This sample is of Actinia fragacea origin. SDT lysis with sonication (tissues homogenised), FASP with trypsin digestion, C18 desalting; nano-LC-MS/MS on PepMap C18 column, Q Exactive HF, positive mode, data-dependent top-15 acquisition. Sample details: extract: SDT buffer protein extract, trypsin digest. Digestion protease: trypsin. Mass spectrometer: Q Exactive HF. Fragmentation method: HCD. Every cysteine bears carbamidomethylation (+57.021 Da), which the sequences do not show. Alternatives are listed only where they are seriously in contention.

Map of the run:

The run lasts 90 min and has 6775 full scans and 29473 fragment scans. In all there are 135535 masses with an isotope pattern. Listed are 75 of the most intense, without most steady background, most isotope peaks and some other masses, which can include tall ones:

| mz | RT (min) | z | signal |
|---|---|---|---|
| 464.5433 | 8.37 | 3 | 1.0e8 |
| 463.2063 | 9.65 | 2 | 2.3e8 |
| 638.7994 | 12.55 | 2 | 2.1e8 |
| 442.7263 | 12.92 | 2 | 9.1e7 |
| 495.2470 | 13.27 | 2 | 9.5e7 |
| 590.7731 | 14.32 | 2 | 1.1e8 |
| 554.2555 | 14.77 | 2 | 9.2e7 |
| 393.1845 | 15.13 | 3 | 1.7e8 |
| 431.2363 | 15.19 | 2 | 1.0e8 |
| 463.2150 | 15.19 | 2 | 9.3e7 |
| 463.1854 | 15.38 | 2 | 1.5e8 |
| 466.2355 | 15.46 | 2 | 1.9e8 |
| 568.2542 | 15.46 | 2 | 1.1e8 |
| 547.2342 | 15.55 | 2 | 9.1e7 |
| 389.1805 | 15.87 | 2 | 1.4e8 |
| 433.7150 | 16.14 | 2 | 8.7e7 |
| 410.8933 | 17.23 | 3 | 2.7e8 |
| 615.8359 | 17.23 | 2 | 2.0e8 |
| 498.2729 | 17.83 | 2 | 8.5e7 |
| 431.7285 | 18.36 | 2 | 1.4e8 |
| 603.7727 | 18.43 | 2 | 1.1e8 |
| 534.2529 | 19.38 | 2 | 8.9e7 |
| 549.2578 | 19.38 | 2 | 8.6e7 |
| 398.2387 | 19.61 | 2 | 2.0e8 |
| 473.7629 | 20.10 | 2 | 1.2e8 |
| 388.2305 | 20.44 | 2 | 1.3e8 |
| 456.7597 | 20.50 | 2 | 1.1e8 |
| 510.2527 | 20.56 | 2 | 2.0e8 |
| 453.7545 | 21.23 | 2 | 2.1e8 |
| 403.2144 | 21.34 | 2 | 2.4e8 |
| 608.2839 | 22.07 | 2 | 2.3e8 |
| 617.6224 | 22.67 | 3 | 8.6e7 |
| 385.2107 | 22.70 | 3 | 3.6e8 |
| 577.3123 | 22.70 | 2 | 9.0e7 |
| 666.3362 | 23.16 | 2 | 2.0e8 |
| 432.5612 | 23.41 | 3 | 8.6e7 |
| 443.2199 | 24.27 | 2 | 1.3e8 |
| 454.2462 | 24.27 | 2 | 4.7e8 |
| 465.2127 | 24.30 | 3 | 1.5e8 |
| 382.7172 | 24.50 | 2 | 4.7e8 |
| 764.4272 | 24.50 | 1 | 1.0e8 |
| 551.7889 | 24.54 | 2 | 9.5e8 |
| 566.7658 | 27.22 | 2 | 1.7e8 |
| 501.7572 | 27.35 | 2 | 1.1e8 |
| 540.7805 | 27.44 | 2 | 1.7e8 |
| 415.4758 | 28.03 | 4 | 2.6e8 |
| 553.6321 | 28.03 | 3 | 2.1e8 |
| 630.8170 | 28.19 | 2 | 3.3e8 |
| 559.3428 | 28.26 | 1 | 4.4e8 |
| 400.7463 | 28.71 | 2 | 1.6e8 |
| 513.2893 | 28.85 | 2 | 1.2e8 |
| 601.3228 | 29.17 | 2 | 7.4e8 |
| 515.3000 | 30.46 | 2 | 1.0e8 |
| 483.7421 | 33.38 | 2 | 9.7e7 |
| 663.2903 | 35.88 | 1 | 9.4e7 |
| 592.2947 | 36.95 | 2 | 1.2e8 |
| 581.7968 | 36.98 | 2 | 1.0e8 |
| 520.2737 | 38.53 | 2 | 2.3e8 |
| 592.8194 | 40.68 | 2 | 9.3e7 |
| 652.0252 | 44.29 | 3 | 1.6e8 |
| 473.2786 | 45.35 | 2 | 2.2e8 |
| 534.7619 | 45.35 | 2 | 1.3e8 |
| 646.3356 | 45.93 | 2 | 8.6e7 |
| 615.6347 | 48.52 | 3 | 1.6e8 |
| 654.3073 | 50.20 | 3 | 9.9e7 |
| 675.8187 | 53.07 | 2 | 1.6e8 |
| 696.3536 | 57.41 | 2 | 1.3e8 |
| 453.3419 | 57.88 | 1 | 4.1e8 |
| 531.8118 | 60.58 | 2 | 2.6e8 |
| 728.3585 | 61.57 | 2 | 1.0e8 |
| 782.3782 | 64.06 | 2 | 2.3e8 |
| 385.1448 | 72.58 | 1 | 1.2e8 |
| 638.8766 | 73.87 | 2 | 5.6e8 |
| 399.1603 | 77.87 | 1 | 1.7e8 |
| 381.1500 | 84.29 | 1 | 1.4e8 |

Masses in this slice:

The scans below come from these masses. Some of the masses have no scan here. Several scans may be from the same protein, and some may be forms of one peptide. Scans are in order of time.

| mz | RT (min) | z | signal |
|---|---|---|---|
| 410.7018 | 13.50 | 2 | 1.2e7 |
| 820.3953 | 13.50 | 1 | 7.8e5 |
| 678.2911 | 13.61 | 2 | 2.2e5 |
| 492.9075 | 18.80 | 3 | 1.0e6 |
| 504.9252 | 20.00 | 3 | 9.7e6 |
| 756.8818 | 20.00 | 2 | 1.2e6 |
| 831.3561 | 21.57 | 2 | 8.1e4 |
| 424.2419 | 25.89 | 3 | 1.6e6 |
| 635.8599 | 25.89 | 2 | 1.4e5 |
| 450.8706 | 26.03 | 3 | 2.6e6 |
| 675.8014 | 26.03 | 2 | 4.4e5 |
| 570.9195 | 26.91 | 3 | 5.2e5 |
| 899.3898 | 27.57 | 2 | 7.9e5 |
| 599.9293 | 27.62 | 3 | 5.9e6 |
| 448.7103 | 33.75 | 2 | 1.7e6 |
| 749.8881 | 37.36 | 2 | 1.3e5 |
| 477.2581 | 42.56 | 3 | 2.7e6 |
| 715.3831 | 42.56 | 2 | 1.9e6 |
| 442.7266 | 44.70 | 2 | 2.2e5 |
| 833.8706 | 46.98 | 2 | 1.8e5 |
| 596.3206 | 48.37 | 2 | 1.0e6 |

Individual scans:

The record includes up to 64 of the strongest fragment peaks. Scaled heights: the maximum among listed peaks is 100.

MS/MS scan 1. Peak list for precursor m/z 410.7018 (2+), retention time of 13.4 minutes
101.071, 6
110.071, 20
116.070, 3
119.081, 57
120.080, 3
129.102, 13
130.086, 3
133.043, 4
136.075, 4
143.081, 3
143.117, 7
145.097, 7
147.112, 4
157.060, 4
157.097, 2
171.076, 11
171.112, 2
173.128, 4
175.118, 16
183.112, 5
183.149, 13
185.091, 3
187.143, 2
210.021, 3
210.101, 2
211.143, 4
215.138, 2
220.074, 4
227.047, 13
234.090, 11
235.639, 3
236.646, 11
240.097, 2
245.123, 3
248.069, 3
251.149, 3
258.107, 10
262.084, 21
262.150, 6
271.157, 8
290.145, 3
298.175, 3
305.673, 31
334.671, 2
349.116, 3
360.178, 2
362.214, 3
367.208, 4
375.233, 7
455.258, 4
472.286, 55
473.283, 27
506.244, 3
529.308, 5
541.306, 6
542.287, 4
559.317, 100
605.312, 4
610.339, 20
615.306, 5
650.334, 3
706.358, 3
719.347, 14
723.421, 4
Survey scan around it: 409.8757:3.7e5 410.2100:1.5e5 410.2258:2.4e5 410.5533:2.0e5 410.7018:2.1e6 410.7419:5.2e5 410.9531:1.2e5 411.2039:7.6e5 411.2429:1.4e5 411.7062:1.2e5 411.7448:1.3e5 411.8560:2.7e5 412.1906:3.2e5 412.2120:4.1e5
Fragment ions: y1 175.12 | y2 262.15 | y3 375.23 | y4 472.29 | y4^2+ 236.65 | y5 559.32 | y6 719.35 | y6^2+ 360.18 | b2 262.08 | b3 349.12 | y2-NH3 245.12 | y4-NH3 455.26 | y5-H2O 541.31 | y5-NH3 542.29 | y5-H2O^2+ 271.16 | a2 234.09 | internal-SP-CO 157.10 | internal-PL-CO 183.15 | internal-SP 185.09 | internal-PL 211.14 | internal-CS-CO 220.07 | internal-CS 248.07 | internal-SPL 298.18 | immonium C(cam) 133.04
Best hit: TCSPLSR (0.99)
Protein: ZP domain-containing protein-like isoform X1 (LOC116301747, A0A6P8IIX6, Actinia tenebrosa)

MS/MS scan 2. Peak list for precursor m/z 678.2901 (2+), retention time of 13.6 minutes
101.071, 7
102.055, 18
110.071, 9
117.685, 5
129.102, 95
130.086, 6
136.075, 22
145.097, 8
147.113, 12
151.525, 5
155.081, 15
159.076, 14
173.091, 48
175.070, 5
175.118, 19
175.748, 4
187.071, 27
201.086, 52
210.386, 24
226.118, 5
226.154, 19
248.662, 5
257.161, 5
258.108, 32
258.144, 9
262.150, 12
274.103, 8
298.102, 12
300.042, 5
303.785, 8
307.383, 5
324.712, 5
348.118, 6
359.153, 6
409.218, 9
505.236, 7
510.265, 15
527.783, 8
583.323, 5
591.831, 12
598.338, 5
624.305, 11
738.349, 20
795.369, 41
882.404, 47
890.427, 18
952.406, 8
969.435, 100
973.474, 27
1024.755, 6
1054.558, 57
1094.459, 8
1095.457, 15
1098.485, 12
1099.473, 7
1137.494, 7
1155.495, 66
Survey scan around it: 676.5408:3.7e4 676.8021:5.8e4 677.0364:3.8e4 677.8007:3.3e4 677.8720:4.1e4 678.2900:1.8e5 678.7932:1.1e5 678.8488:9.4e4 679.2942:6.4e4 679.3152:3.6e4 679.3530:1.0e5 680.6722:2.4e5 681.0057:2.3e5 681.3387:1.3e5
Fragment ions: y1 175.12 | y2 262.15 | y3 409.22 | y4 510.27 | y5 624.31 | y6 738.35 | y7 795.37 | y8 882.40 | y9 969.44 | y10 1098.49 | y11 1155.50 | b2 201.09 | b3 258.11 | y9-NH3 952.41 | y11-H2O 1137.49 | a2 173.09 | internal-EG-CO 159.08 | internal-SS 175.07 | internal-EG 187.07 | internal-GES 274.10 | immonium E 102.06
Best hit: AEGESSGNNTFSR (0.99)
Protein: Pumilio homolog 2-like (LOC116301530, A0A6P8IIG6, Actinia tenebrosa)

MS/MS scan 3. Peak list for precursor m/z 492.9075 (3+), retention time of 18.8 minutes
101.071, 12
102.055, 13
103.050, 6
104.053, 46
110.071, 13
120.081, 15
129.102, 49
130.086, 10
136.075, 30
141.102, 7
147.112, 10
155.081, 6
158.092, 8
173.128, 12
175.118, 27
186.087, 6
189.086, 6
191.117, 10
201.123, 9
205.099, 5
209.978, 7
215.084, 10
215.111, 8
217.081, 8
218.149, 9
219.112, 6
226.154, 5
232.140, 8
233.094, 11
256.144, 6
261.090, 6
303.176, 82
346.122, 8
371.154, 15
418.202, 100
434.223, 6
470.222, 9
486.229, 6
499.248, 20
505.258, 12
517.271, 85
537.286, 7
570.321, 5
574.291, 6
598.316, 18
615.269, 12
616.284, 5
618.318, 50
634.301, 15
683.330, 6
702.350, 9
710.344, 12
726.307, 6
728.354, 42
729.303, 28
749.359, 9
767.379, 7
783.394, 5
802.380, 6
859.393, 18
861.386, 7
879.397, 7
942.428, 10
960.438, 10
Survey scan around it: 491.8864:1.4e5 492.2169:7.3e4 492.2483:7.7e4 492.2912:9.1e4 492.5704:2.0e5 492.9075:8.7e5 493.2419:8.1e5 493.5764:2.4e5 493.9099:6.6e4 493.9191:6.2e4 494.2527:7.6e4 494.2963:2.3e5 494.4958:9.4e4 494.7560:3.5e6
Fragment ions: y1 175.12 | y2 232.14 | y3 303.18 | y4 418.20 | y5 517.27 | y6 618.32 | y8 879.40 | b2 226.15 | b5 499.25 | b6 598.32 | b8 859.39 | b9 960.44 | y1-NH3 158.09 | y2-NH3 215.11 | y8-H2O 861.39 | b9-H2O 942.43 | a6 570.32 | internal-PG 155.08 | internal-TV-CO 173.13 | internal-SE-CO 189.09 | internal-TV 201.12 | internal-SE 217.08 | internal-PGSE 371.15 | internal-PGSEV 470.22 | immonium E 102.06 | immonium M 104.05
Best hit: KPGSEVNM[Oxidation]TVDAGR (0.99)
Protein: Myotrophin-like (LOC116294760, A0A6P8HS28, Actinia tenebrosa)

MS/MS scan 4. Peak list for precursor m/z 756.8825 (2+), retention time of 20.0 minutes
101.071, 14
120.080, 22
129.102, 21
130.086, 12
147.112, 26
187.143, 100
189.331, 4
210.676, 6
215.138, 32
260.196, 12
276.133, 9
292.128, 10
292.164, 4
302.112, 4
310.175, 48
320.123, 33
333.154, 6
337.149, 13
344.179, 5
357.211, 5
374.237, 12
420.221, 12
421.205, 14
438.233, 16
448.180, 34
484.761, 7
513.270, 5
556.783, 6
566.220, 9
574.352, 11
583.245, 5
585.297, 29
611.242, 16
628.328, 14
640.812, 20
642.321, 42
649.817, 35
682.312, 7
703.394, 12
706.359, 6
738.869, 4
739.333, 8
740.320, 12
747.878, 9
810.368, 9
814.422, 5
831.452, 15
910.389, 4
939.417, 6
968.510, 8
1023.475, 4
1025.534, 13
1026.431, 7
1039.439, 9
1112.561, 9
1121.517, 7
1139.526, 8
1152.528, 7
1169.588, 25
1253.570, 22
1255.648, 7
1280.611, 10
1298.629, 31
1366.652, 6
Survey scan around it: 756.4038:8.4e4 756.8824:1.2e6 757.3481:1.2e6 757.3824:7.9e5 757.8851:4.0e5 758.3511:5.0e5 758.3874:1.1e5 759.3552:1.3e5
Fragment ions: y1 147.11 | y2 260.20 | y3 374.24 | y5 574.35 | y6 703.39 | y7 831.45 | y8 968.51 | y8^2+ 484.76 | y9 1025.53 | y9^2+ 513.27 | y10 1112.56 | y10^2+ 556.78 | y11 1169.59 | y11^2+ 585.30 | y12 1298.63 | y12^2+ 649.82 | y13^2+ 706.36 | b2 215.14 | b3 344.18 | b7 682.31 | b8 810.37 | b9 939.42 | b11 1139.53 | b12 1253.57 | b13 1366.65 | y1-H2O 129.10 | y1-NH3 130.09 | y3-NH3 357.21 | y7-NH3 814.42 | y12-H2O 1280.61 | y12-H2O^2+ 640.81 | b11-H2O 1121.52 | a2 187.14 | parent-H2O^2+ 747.88 | immonium Q 101.07
Best hit: TIEGSGHQESLNIK (0.99)
Protein: Src substrate cortactin-like (LOC116293864, A0A6P8HNF6, Actinia tenebrosa)

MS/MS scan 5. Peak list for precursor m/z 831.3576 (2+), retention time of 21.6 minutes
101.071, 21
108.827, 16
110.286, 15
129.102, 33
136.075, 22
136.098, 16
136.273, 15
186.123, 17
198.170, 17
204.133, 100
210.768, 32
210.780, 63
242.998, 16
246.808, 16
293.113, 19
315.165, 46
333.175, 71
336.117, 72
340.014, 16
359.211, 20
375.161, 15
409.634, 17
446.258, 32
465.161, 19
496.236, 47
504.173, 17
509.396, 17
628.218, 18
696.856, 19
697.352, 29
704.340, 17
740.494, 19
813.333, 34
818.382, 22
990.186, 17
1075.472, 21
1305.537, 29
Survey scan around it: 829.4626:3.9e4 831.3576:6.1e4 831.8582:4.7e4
Fragment ions: y2 204.13 | y3 333.18 | y4 446.26 | y6 704.34 | y7 818.38 | y11 1305.54 | y1-H2O 129.10 | y2-H2O 186.12 | y3-H2O 315.17 | immonium Q 101.07
Best hit: IDQDDEQNEELEGK (0.99)
Protein: Pumilio homolog 2-like (LOC116301530, A0A6P8IIG6, Actinia tenebrosa)

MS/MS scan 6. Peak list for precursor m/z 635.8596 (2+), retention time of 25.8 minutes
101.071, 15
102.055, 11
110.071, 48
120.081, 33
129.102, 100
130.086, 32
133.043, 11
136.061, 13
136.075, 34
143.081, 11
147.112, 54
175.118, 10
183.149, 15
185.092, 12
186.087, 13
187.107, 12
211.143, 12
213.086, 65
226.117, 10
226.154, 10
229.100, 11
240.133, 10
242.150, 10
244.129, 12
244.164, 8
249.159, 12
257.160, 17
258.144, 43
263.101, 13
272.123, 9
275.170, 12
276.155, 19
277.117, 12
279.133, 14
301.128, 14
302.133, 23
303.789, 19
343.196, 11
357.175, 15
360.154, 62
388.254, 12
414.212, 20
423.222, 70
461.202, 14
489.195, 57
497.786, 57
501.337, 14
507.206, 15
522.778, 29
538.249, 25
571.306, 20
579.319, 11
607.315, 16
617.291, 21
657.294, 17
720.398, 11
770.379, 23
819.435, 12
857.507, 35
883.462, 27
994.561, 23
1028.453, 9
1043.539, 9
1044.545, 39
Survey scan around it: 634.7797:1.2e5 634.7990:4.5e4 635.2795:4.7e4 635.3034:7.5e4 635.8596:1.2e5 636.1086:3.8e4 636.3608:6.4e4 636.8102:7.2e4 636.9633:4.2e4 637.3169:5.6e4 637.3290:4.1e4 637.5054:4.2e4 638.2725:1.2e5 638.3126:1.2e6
Fragment ions: y1 147.11 | y2 275.17 | y3 388.25 | y4 501.34 | y7 857.51 | y8 994.56 | y8^2+ 497.79 | y9^2+ 579.32 | b3 414.21 | b5 657.29 | b6 770.38 | b7 883.46 | y1-H2O 129.10 | y1-NH3 130.09 | y2-H2O 257.16 | y2-NH3 258.14 | a2 249.16 | internal-NEI 357.18 | immonium Q 101.07 | immonium E 102.06 | immonium H 110.07 | immonium Y 136.08
Best hit: IYHNEILIQK (0.99)
Protein: ZP domain-containing protein-like isoform X1 (LOC116301747, A0A6P8IIX6, Actinia tenebrosa)

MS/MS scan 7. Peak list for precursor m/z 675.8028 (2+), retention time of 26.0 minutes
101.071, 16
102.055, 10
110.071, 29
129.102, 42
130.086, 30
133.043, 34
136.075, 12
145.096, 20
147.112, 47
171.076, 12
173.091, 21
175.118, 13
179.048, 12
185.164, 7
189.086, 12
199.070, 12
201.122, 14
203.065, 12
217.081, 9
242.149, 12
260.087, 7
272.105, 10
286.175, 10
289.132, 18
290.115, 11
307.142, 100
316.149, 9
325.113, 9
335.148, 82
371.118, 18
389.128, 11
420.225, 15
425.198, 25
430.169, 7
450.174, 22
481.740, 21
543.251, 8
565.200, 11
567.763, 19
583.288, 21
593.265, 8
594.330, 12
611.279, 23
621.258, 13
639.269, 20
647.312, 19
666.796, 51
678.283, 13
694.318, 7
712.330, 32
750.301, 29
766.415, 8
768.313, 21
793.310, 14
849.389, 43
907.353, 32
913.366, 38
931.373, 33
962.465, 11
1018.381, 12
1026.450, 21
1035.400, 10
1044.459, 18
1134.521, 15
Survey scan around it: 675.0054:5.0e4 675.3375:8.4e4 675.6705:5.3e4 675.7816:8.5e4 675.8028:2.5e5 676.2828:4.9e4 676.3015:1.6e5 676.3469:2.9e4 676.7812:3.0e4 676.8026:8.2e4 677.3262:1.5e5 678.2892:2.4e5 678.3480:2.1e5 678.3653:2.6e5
Fragment ions: y1 147.11 | y2 307.14 | y3 420.23 | y4 583.29 | y5 712.33 | y6 849.39 | y6^2+ 425.20 | y7 962.47 | y7^2+ 481.74 | y9 1134.52 | y9^2+ 567.76 | y10^2+ 611.28 | b2 217.08 | b4 389.13 | b6 639.27 | b7 768.31 | b8 931.37 | b9 1044.46 | y1-H2O 129.10 | y1-NH3 130.09 | y2-H2O 289.13 | y2-NH3 290.12 | y5-H2O 694.32 | b2-H2O 199.07 | b4-H2O 371.12 | b6-H2O 621.26 | b7-H2O 750.30 | b8-H2O 913.37 | b9-H2O 1026.45 | a1 102.06 | a2 189.09 | parent-H2O^2+ 666.80 | internal-SGD 260.09 | internal-HEY 430.17 | internal-LHEY 543.25 | immonium H 110.07 | immonium C(cam) 133.04 | immonium Y 136.08
Best hit: ESGDLHEYICK (0.99)
Protein: Marginal zone B- and B1-cell-specific protein-like (LOC116292285, A0A6P8HKK5, Actinia tenebrosa)

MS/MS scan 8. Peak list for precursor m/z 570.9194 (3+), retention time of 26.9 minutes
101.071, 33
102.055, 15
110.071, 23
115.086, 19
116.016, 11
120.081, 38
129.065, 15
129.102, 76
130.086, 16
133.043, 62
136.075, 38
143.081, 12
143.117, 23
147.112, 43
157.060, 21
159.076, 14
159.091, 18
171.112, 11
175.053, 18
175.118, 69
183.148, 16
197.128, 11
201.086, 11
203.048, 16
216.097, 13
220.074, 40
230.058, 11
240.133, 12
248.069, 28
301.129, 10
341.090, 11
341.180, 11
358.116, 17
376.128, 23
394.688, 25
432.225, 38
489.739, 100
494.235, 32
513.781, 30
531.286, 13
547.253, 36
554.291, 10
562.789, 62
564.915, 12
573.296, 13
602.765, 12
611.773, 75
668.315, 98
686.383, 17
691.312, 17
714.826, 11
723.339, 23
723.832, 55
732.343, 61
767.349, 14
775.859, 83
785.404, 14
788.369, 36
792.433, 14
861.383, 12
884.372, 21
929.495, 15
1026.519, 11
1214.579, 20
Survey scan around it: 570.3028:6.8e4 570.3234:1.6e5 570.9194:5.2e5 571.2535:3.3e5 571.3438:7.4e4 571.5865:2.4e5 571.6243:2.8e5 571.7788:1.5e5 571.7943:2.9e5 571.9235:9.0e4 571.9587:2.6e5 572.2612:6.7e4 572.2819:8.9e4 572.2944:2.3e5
Fragment ions: y1 175.12 | y4 494.24 | y7^2+ 432.23 | y8^2+ 489.74 | y9^2+ 547.25 | y10^2+ 611.77 | y11^2+ 668.32 | y12^2+ 732.34 | y13^2+ 775.86 | b2 248.07 | b3 376.13 | y10-H2O^2+ 602.77 | y12-H2O^2+ 723.34 | y12-NH3^2+ 723.83 | y13-NH3^2+ 767.35 | b2-H2O 230.06 | b3-H2O 358.12 | a1 133.04 | a2 220.07 | parent-H2O^3+ 564.92 | internal-SQ 216.10 | immonium Q 101.07 | immonium E 102.06 | immonium F 120.08
Best hit: CSQLEDDRNVGFDR (0.99)
Protein: ZP domain-containing protein-like isoform X1 (LOC116301747, A0A6P8IIX6, Actinia tenebrosa)

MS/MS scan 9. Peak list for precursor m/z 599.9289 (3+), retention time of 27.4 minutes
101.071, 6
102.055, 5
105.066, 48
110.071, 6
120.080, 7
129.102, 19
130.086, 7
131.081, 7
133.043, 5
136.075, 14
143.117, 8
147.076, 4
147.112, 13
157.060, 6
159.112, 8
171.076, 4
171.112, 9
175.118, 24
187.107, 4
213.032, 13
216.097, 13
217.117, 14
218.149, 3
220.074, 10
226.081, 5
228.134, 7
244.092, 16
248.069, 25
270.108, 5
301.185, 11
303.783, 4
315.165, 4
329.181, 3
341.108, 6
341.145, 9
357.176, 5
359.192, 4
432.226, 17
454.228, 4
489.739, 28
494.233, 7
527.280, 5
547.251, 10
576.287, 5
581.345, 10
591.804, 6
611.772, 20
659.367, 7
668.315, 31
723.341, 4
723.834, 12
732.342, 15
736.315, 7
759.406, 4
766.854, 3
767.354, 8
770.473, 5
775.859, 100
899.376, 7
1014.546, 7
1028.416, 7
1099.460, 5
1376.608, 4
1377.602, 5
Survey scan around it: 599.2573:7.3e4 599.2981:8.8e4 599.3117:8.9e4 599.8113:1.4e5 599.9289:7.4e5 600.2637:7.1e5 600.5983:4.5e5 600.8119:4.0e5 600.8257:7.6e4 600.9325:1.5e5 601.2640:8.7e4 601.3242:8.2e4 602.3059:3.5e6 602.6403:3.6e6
Compared with scan 8, the neutral mass is about 87.03 Da heavier. Shared peaks include that scan's y4, y7^2+, y8^2+, y9^2+, y10^2+, y11^2+, y12^2+ and y13^2+.
Fragment ions: y1 175.12 | y4 494.23 | y7^2+ 432.23 | y8^2+ 489.74 | y9^2+ 547.25 | y10^2+ 611.77 | y11^2+ 668.32 | y12^2+ 732.34 | y13^2+ 775.86 | b2 248.07 | y12-H2O^2+ 723.34 | y12-NH3^2+ 723.83 | y13-H2O^2+ 766.85 | a2 220.07 | internal-SQ 216.10 | internal-SQL 329.18 | immonium Q 101.07 | immonium E 102.06 | immonium F 120.08 | immonium C(cam) 133.04
Best hit: SCSQLEDDRNVGFDR (0.99)
Protein: ZP domain-containing protein-like isoform X1 (LOC116301747, A0A6P8IIX6, Actinia tenebrosa)

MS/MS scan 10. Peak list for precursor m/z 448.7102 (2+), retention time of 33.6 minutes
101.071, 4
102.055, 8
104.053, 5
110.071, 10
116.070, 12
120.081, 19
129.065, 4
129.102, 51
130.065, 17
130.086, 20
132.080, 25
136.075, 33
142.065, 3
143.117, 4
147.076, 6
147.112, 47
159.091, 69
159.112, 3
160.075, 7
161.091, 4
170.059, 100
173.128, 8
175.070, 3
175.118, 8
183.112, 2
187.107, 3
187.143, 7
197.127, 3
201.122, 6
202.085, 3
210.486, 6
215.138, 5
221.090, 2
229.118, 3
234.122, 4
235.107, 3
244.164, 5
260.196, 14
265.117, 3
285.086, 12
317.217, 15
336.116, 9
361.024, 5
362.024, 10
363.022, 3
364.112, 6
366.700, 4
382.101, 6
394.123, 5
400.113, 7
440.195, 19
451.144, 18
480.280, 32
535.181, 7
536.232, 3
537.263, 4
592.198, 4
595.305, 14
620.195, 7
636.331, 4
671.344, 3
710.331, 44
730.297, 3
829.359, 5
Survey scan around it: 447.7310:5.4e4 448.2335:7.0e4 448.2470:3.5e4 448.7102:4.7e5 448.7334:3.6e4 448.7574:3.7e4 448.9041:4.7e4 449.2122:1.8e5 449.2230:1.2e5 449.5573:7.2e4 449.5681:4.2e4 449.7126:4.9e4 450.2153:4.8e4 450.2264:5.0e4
Fragment ions: y1 147.11 | y2 260.20 | y3 317.22 | y4 480.28 | y5 595.31 | y6 710.33 | y1-H2O 129.10 | y1-NH3 130.09 | parent-NH3^2+ 440.20 | internal-DYG 336.12 | internal-DDY 394.12 | internal-DDYG 451.14 | immonium Y 136.08 | immonium W 159.09
Best hit: WDDYGIK (0.99)
Protein: Marginal zone B- and B1-cell-specific protein-like (LOC116292285, A0A6P8HKK5, Actinia tenebrosa)

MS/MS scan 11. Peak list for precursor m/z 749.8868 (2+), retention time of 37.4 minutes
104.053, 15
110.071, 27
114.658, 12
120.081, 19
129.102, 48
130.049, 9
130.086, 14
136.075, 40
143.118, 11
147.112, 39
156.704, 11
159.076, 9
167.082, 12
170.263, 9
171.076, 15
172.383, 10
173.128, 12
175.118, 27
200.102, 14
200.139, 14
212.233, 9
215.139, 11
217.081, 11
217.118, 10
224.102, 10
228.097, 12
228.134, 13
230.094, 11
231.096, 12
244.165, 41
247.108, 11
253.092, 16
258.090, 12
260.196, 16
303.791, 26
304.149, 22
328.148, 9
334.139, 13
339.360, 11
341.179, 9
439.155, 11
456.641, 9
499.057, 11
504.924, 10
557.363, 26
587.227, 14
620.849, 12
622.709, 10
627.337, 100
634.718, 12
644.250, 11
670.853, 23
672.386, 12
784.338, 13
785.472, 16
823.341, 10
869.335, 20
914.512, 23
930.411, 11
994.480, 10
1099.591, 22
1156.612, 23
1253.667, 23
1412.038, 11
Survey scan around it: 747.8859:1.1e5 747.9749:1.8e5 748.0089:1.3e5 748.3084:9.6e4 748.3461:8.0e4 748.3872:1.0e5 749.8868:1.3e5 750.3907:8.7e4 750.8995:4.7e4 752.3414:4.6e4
Fragment ions: y1 147.11 | y2 260.20 | y5 557.36 | y6 672.39 | y7 785.47 | y8 914.51 | y10 1099.59 | y11 1156.61 | y12 1253.67 | y12^2+ 627.34 | y13^2+ 670.85 | b2 159.08 | y1-H2O 129.10 | y1-NH3 130.09 | b3-H2O 228.10
Best hit: ASSPGGQELDSPIIK (0.99)
Protein: Pumilio homolog 2-like (LOC116301530, A0A6P8IIG6, Actinia tenebrosa)

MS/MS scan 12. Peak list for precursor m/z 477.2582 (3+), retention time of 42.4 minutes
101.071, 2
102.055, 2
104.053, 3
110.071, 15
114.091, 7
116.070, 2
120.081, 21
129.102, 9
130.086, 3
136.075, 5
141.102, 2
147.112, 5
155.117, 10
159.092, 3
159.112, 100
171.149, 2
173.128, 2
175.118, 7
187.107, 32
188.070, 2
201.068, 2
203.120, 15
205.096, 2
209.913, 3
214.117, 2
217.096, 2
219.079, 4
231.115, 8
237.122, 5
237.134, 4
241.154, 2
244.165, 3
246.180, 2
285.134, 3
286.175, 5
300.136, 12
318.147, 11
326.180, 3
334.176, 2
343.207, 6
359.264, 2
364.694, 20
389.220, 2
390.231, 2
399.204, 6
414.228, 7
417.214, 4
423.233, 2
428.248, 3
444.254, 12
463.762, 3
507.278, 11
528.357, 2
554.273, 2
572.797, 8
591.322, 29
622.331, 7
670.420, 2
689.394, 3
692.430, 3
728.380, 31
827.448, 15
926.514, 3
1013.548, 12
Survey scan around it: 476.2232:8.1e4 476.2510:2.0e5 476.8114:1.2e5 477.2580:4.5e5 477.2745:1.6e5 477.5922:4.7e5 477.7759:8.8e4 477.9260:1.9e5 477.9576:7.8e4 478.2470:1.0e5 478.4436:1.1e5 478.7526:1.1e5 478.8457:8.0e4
Fragment ions: y1 175.12 | y3 343.21 | y4 444.25 | y5 591.32 | y6 728.38 | y6^2+ 364.69 | y7 827.45 | y7^2+ 414.23 | y8 926.51 | y8^2+ 463.76 | y9 1013.55 | y9^2+ 507.28 | y10^2+ 572.80 | y11^2+ 622.33 | b2 187.11 | b3 286.18 | b4 417.21 | y3-NH3 326.18 | y4-NH3^2+ 214.12 | b4-H2O 399.20 | a2 159.11 | a4 389.22 | internal-MS-H2O 201.07 | internal-VM-CO 203.12 | internal-MS 219.08 | internal-VM 231.12 | internal-VH 237.13 | internal-HF 285.13 | internal-VMS-H2O 300.14 | internal-VMS 318.15 | internal-SVVH 423.23 | immonium M 104.05 | immonium H 110.07 | immonium F 120.08
Best hit: SVVMSVVHFTPAR (0.99)
Protein: ZP domain-containing protein-like isoform X1 (LOC116301747, A0A6P8IIX6, Actinia tenebrosa)

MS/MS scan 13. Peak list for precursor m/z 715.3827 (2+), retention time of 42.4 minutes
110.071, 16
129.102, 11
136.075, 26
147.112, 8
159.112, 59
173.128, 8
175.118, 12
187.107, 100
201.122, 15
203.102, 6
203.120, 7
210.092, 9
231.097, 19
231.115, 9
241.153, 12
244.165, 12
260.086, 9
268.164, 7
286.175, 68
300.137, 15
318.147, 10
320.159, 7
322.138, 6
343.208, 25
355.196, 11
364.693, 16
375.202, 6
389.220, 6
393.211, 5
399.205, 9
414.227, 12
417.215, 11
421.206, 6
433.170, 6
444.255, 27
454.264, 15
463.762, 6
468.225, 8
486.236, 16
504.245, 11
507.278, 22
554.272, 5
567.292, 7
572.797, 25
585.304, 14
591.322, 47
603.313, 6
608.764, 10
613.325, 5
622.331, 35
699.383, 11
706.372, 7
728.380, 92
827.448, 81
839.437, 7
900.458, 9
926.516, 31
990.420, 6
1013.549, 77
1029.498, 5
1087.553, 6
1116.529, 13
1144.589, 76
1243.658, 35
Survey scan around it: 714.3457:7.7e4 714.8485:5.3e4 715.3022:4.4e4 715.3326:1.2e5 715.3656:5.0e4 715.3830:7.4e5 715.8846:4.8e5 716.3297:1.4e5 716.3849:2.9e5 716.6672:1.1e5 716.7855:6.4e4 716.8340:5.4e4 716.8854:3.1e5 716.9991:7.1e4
Same neutral mass as scan 12, at another charge and at about the same time. Recurring here: that scan's y7, y7^2+, y8, y8^2+, y9, y9^2+, y10^2+ and y11^2+.
Fragment ions: y1 175.12 | y3 343.21 | y4 444.26 | y5 591.32 | y6 728.38 | y6^2+ 364.69 | y7 827.45 | y7^2+ 414.23 | y8 926.52 | y8^2+ 463.76 | y9 1013.55 | y9^2+ 507.28 | y10 1144.59 | y10^2+ 572.80 | y11 1243.66 | y11^2+ 622.33 | b2 187.11 | b3 286.18 | b4 417.22 | b5 504.25 | b6 603.31 | b8 839.44 | b10 1087.55 | y11-H2O^2+ 613.33 | b3-H2O 268.16 | b4-H2O 399.21 | b5-H2O 486.24 | b6-H2O 585.30 | a2 159.11 | a4 389.22 | parent-H2O^2+ 706.37 | internal-VM-CO 203.12 | internal-VM 231.12 | internal-VMS-H2O 300.14 | internal-VMS 318.15 | immonium H 110.07
Best hit: SVVMSVVHFTPAR (0.99)
Protein: ZP domain-containing protein-like isoform X1 (LOC116301747, A0A6P8IIX6, Actinia tenebrosa)

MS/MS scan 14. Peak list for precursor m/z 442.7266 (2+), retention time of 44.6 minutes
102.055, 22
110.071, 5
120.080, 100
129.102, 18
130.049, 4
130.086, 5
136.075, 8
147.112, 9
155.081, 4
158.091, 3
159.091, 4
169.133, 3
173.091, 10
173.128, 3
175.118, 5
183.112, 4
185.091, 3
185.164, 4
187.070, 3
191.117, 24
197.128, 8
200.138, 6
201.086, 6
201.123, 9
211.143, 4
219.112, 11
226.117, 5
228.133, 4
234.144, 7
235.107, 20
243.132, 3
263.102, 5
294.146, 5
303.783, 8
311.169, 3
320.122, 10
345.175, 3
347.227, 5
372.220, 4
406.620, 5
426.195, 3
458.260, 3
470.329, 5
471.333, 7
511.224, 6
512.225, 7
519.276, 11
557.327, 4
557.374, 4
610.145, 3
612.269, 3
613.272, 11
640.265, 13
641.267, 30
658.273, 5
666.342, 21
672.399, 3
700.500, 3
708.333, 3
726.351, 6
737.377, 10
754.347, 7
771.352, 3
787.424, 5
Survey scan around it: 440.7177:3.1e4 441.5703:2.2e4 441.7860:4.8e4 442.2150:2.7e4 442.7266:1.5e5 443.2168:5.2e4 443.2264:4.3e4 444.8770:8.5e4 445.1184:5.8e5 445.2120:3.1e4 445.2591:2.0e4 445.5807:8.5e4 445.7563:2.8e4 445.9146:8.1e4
Fragment ions: y1 147.11 | y2 234.14 | y3 347.23 | y5 519.28 | y6 666.34 | y7 737.38 | b2 219.11 | y1-H2O 129.10 | y1-NH3 130.09 | a2 191.12 | internal-FGD 320.12 | immonium F 120.08
Best hit: FAFGDLSK (0.99)
Protein: receptor protein-tyrosine kinase (LOC116305773, A0A6P8IWU4, Actinia tenebrosa)

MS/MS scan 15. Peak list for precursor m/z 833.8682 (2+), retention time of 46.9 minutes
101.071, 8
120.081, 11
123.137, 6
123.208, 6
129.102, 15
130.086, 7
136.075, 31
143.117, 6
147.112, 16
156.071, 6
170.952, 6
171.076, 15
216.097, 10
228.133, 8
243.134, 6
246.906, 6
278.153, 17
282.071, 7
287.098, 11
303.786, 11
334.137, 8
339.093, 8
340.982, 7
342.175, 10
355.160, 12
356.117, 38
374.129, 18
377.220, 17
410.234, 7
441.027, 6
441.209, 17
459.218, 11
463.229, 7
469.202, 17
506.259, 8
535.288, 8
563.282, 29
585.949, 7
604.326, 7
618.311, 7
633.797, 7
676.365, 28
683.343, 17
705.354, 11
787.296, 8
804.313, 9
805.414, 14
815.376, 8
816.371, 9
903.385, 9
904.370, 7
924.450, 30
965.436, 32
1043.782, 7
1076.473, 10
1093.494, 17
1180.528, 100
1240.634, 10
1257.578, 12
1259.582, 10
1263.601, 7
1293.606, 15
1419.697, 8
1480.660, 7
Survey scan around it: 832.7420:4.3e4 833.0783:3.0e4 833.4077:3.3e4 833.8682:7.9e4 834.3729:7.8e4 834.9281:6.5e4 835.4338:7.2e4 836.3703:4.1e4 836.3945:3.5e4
Fragment ions: y1 147.11 | y2 278.15 | y3 377.22 | y4 506.26 | y5 563.28 | y6 676.37 | y7 805.41 | y8 965.44 | y9 1093.49 | y10 1180.53 | y11 1293.61 | b4 287.10 | b5 374.13 | y1-H2O 129.10 | y1-NH3 130.09 | y9-NH3 1076.47 | b5-H2O 356.12 | b6-H2O 469.20 | internal-SQ 216.10 | internal-EL 243.13 | immonium Q 101.07
Best hit: DGGGSISQCELGEVMK (0.99)
Protein: Calmodulin-like protein 12 (LOC116291558, A0A6P8HI29, Actinia tenebrosa)

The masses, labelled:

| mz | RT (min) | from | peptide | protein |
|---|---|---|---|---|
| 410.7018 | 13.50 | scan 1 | TCSPLSR | ZP domain-containing protein-like isoform X1 (A0A6P8IIX6) |
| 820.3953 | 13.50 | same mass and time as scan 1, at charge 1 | TCSPLSR | ZP domain-containing protein-like isoform X1 (A0A6P8IIX6) |
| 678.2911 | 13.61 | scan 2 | AEGESSGNNTFSR | Pumilio homolog 2-like (A0A6P8IIG6) |
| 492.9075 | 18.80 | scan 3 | KPGSEVNM[Oxidation]TVDAGR | Myotrophin-like (A0A6P8HS28) |
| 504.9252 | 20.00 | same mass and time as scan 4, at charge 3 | TIEGSGHQESLNIK | Src substrate cortactin-like (A0A6P8HNF6) |
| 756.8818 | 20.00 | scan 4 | TIEGSGHQESLNIK | Src substrate cortactin-like (A0A6P8HNF6) |
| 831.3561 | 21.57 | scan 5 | IDQDDEQNEELEGK | Pumilio homolog 2-like (A0A6P8IIG6) |
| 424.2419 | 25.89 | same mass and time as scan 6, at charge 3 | IYHNEILIQK | ZP domain-containing protein-like isoform X1 (A0A6P8IIX6) |
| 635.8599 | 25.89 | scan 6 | IYHNEILIQK | ZP domain-containing protein-like isoform X1 (A0A6P8IIX6) |
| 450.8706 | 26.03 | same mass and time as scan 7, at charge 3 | ESGDLHEYICK | Marginal zone B- and B1-cell-specific protein-like (A0A6P8HKK5) |
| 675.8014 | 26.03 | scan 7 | ESGDLHEYICK | Marginal zone B- and B1-cell-specific protein-like (A0A6P8HKK5) |
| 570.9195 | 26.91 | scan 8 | CSQLEDDRNVGFDR | ZP domain-containing protein-like isoform X1 (A0A6P8IIX6) |
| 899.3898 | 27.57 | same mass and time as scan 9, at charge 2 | SCSQLEDDRNVGFDR | ZP domain-containing protein-like isoform X1 (A0A6P8IIX6) |
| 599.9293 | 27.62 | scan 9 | SCSQLEDDRNVGFDR | ZP domain-containing protein-like isoform X1 (A0A6P8IIX6) |
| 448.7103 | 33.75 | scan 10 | WDDYGIK | Marginal zone B- and B1-cell-specific protein-like (A0A6P8HKK5) |
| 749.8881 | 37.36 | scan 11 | ASSPGGQELDSPIIK | Pumilio homolog 2-like (A0A6P8IIG6) |
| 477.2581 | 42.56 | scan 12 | SVVMSVVHFTPAR | ZP domain-containing protein-like isoform X1 (A0A6P8IIX6) |
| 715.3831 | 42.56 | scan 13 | SVVMSVVHFTPAR | ZP domain-containing protein-like isoform X1 (A0A6P8IIX6) |
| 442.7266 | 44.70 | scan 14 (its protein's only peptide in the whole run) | FAFGDLSK | receptor protein-tyrosine kinase (A0A6P8IWU4) (rests on one peptide) |
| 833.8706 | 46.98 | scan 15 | DGGGSISQCELGEVMK | Calmodulin-like protein 12 (A0A6P8HI29) |
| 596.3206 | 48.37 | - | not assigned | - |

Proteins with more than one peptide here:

- Scans 1, 6, 8, 9, 12 and 13: 5 peptides of ZP domain-containing protein-like isoform X1 (LOC116301747, A0A6P8IIX6, Actinia tenebrosa). These scans cover residues 155-161, 281-295, 392-401 and 429-441 of its 666 residues.
- Scans 2, 5 and 11: 3 peptides of Pumilio homolog 2-like (LOC116301530, A0A6P8IIG6, Actinia tenebrosa). These scans cover residues 90-103, 216-230 and 283-295 of its 1155 residues.
- Scans 7 and 10: 2 peptides of Marginal zone B- and B1-cell-specific protein-like (LOC116292285, A0A6P8HKK5, Actinia tenebrosa). These scans cover residues 97-103 and 157-167 of its 199 residues.